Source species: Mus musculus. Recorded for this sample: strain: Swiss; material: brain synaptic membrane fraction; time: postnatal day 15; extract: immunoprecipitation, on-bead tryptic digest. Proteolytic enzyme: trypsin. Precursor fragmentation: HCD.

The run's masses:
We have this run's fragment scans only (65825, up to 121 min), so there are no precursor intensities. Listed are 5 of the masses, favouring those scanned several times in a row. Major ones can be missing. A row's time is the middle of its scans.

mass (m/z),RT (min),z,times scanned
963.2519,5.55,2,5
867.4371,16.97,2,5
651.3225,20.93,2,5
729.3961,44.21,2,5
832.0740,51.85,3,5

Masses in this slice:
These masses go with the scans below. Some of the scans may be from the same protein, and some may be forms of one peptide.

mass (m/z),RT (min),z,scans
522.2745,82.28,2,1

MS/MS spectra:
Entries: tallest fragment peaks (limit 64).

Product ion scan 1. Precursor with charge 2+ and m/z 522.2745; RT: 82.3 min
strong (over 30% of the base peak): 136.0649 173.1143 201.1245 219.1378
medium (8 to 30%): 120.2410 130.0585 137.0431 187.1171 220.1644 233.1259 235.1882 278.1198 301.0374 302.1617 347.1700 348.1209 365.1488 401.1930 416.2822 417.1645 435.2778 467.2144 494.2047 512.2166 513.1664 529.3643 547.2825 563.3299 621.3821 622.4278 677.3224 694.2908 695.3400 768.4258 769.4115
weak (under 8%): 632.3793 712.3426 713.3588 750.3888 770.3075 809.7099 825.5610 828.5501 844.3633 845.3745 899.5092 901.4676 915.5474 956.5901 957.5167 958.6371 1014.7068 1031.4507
Peptide call: YNSFISLTV (near certain, 99%)
Fragment annotation: 219.14 y(2) | 278.12 b(2) | 365.15 b(3) | 512.22 b(4) | 712.34 b(6) | 201.12 y(2)-H2O | 348.12 b(3)-NH3 | 494.20 b(4)-H2O

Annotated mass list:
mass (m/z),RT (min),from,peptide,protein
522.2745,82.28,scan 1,YNSFISLTV,Prkar1b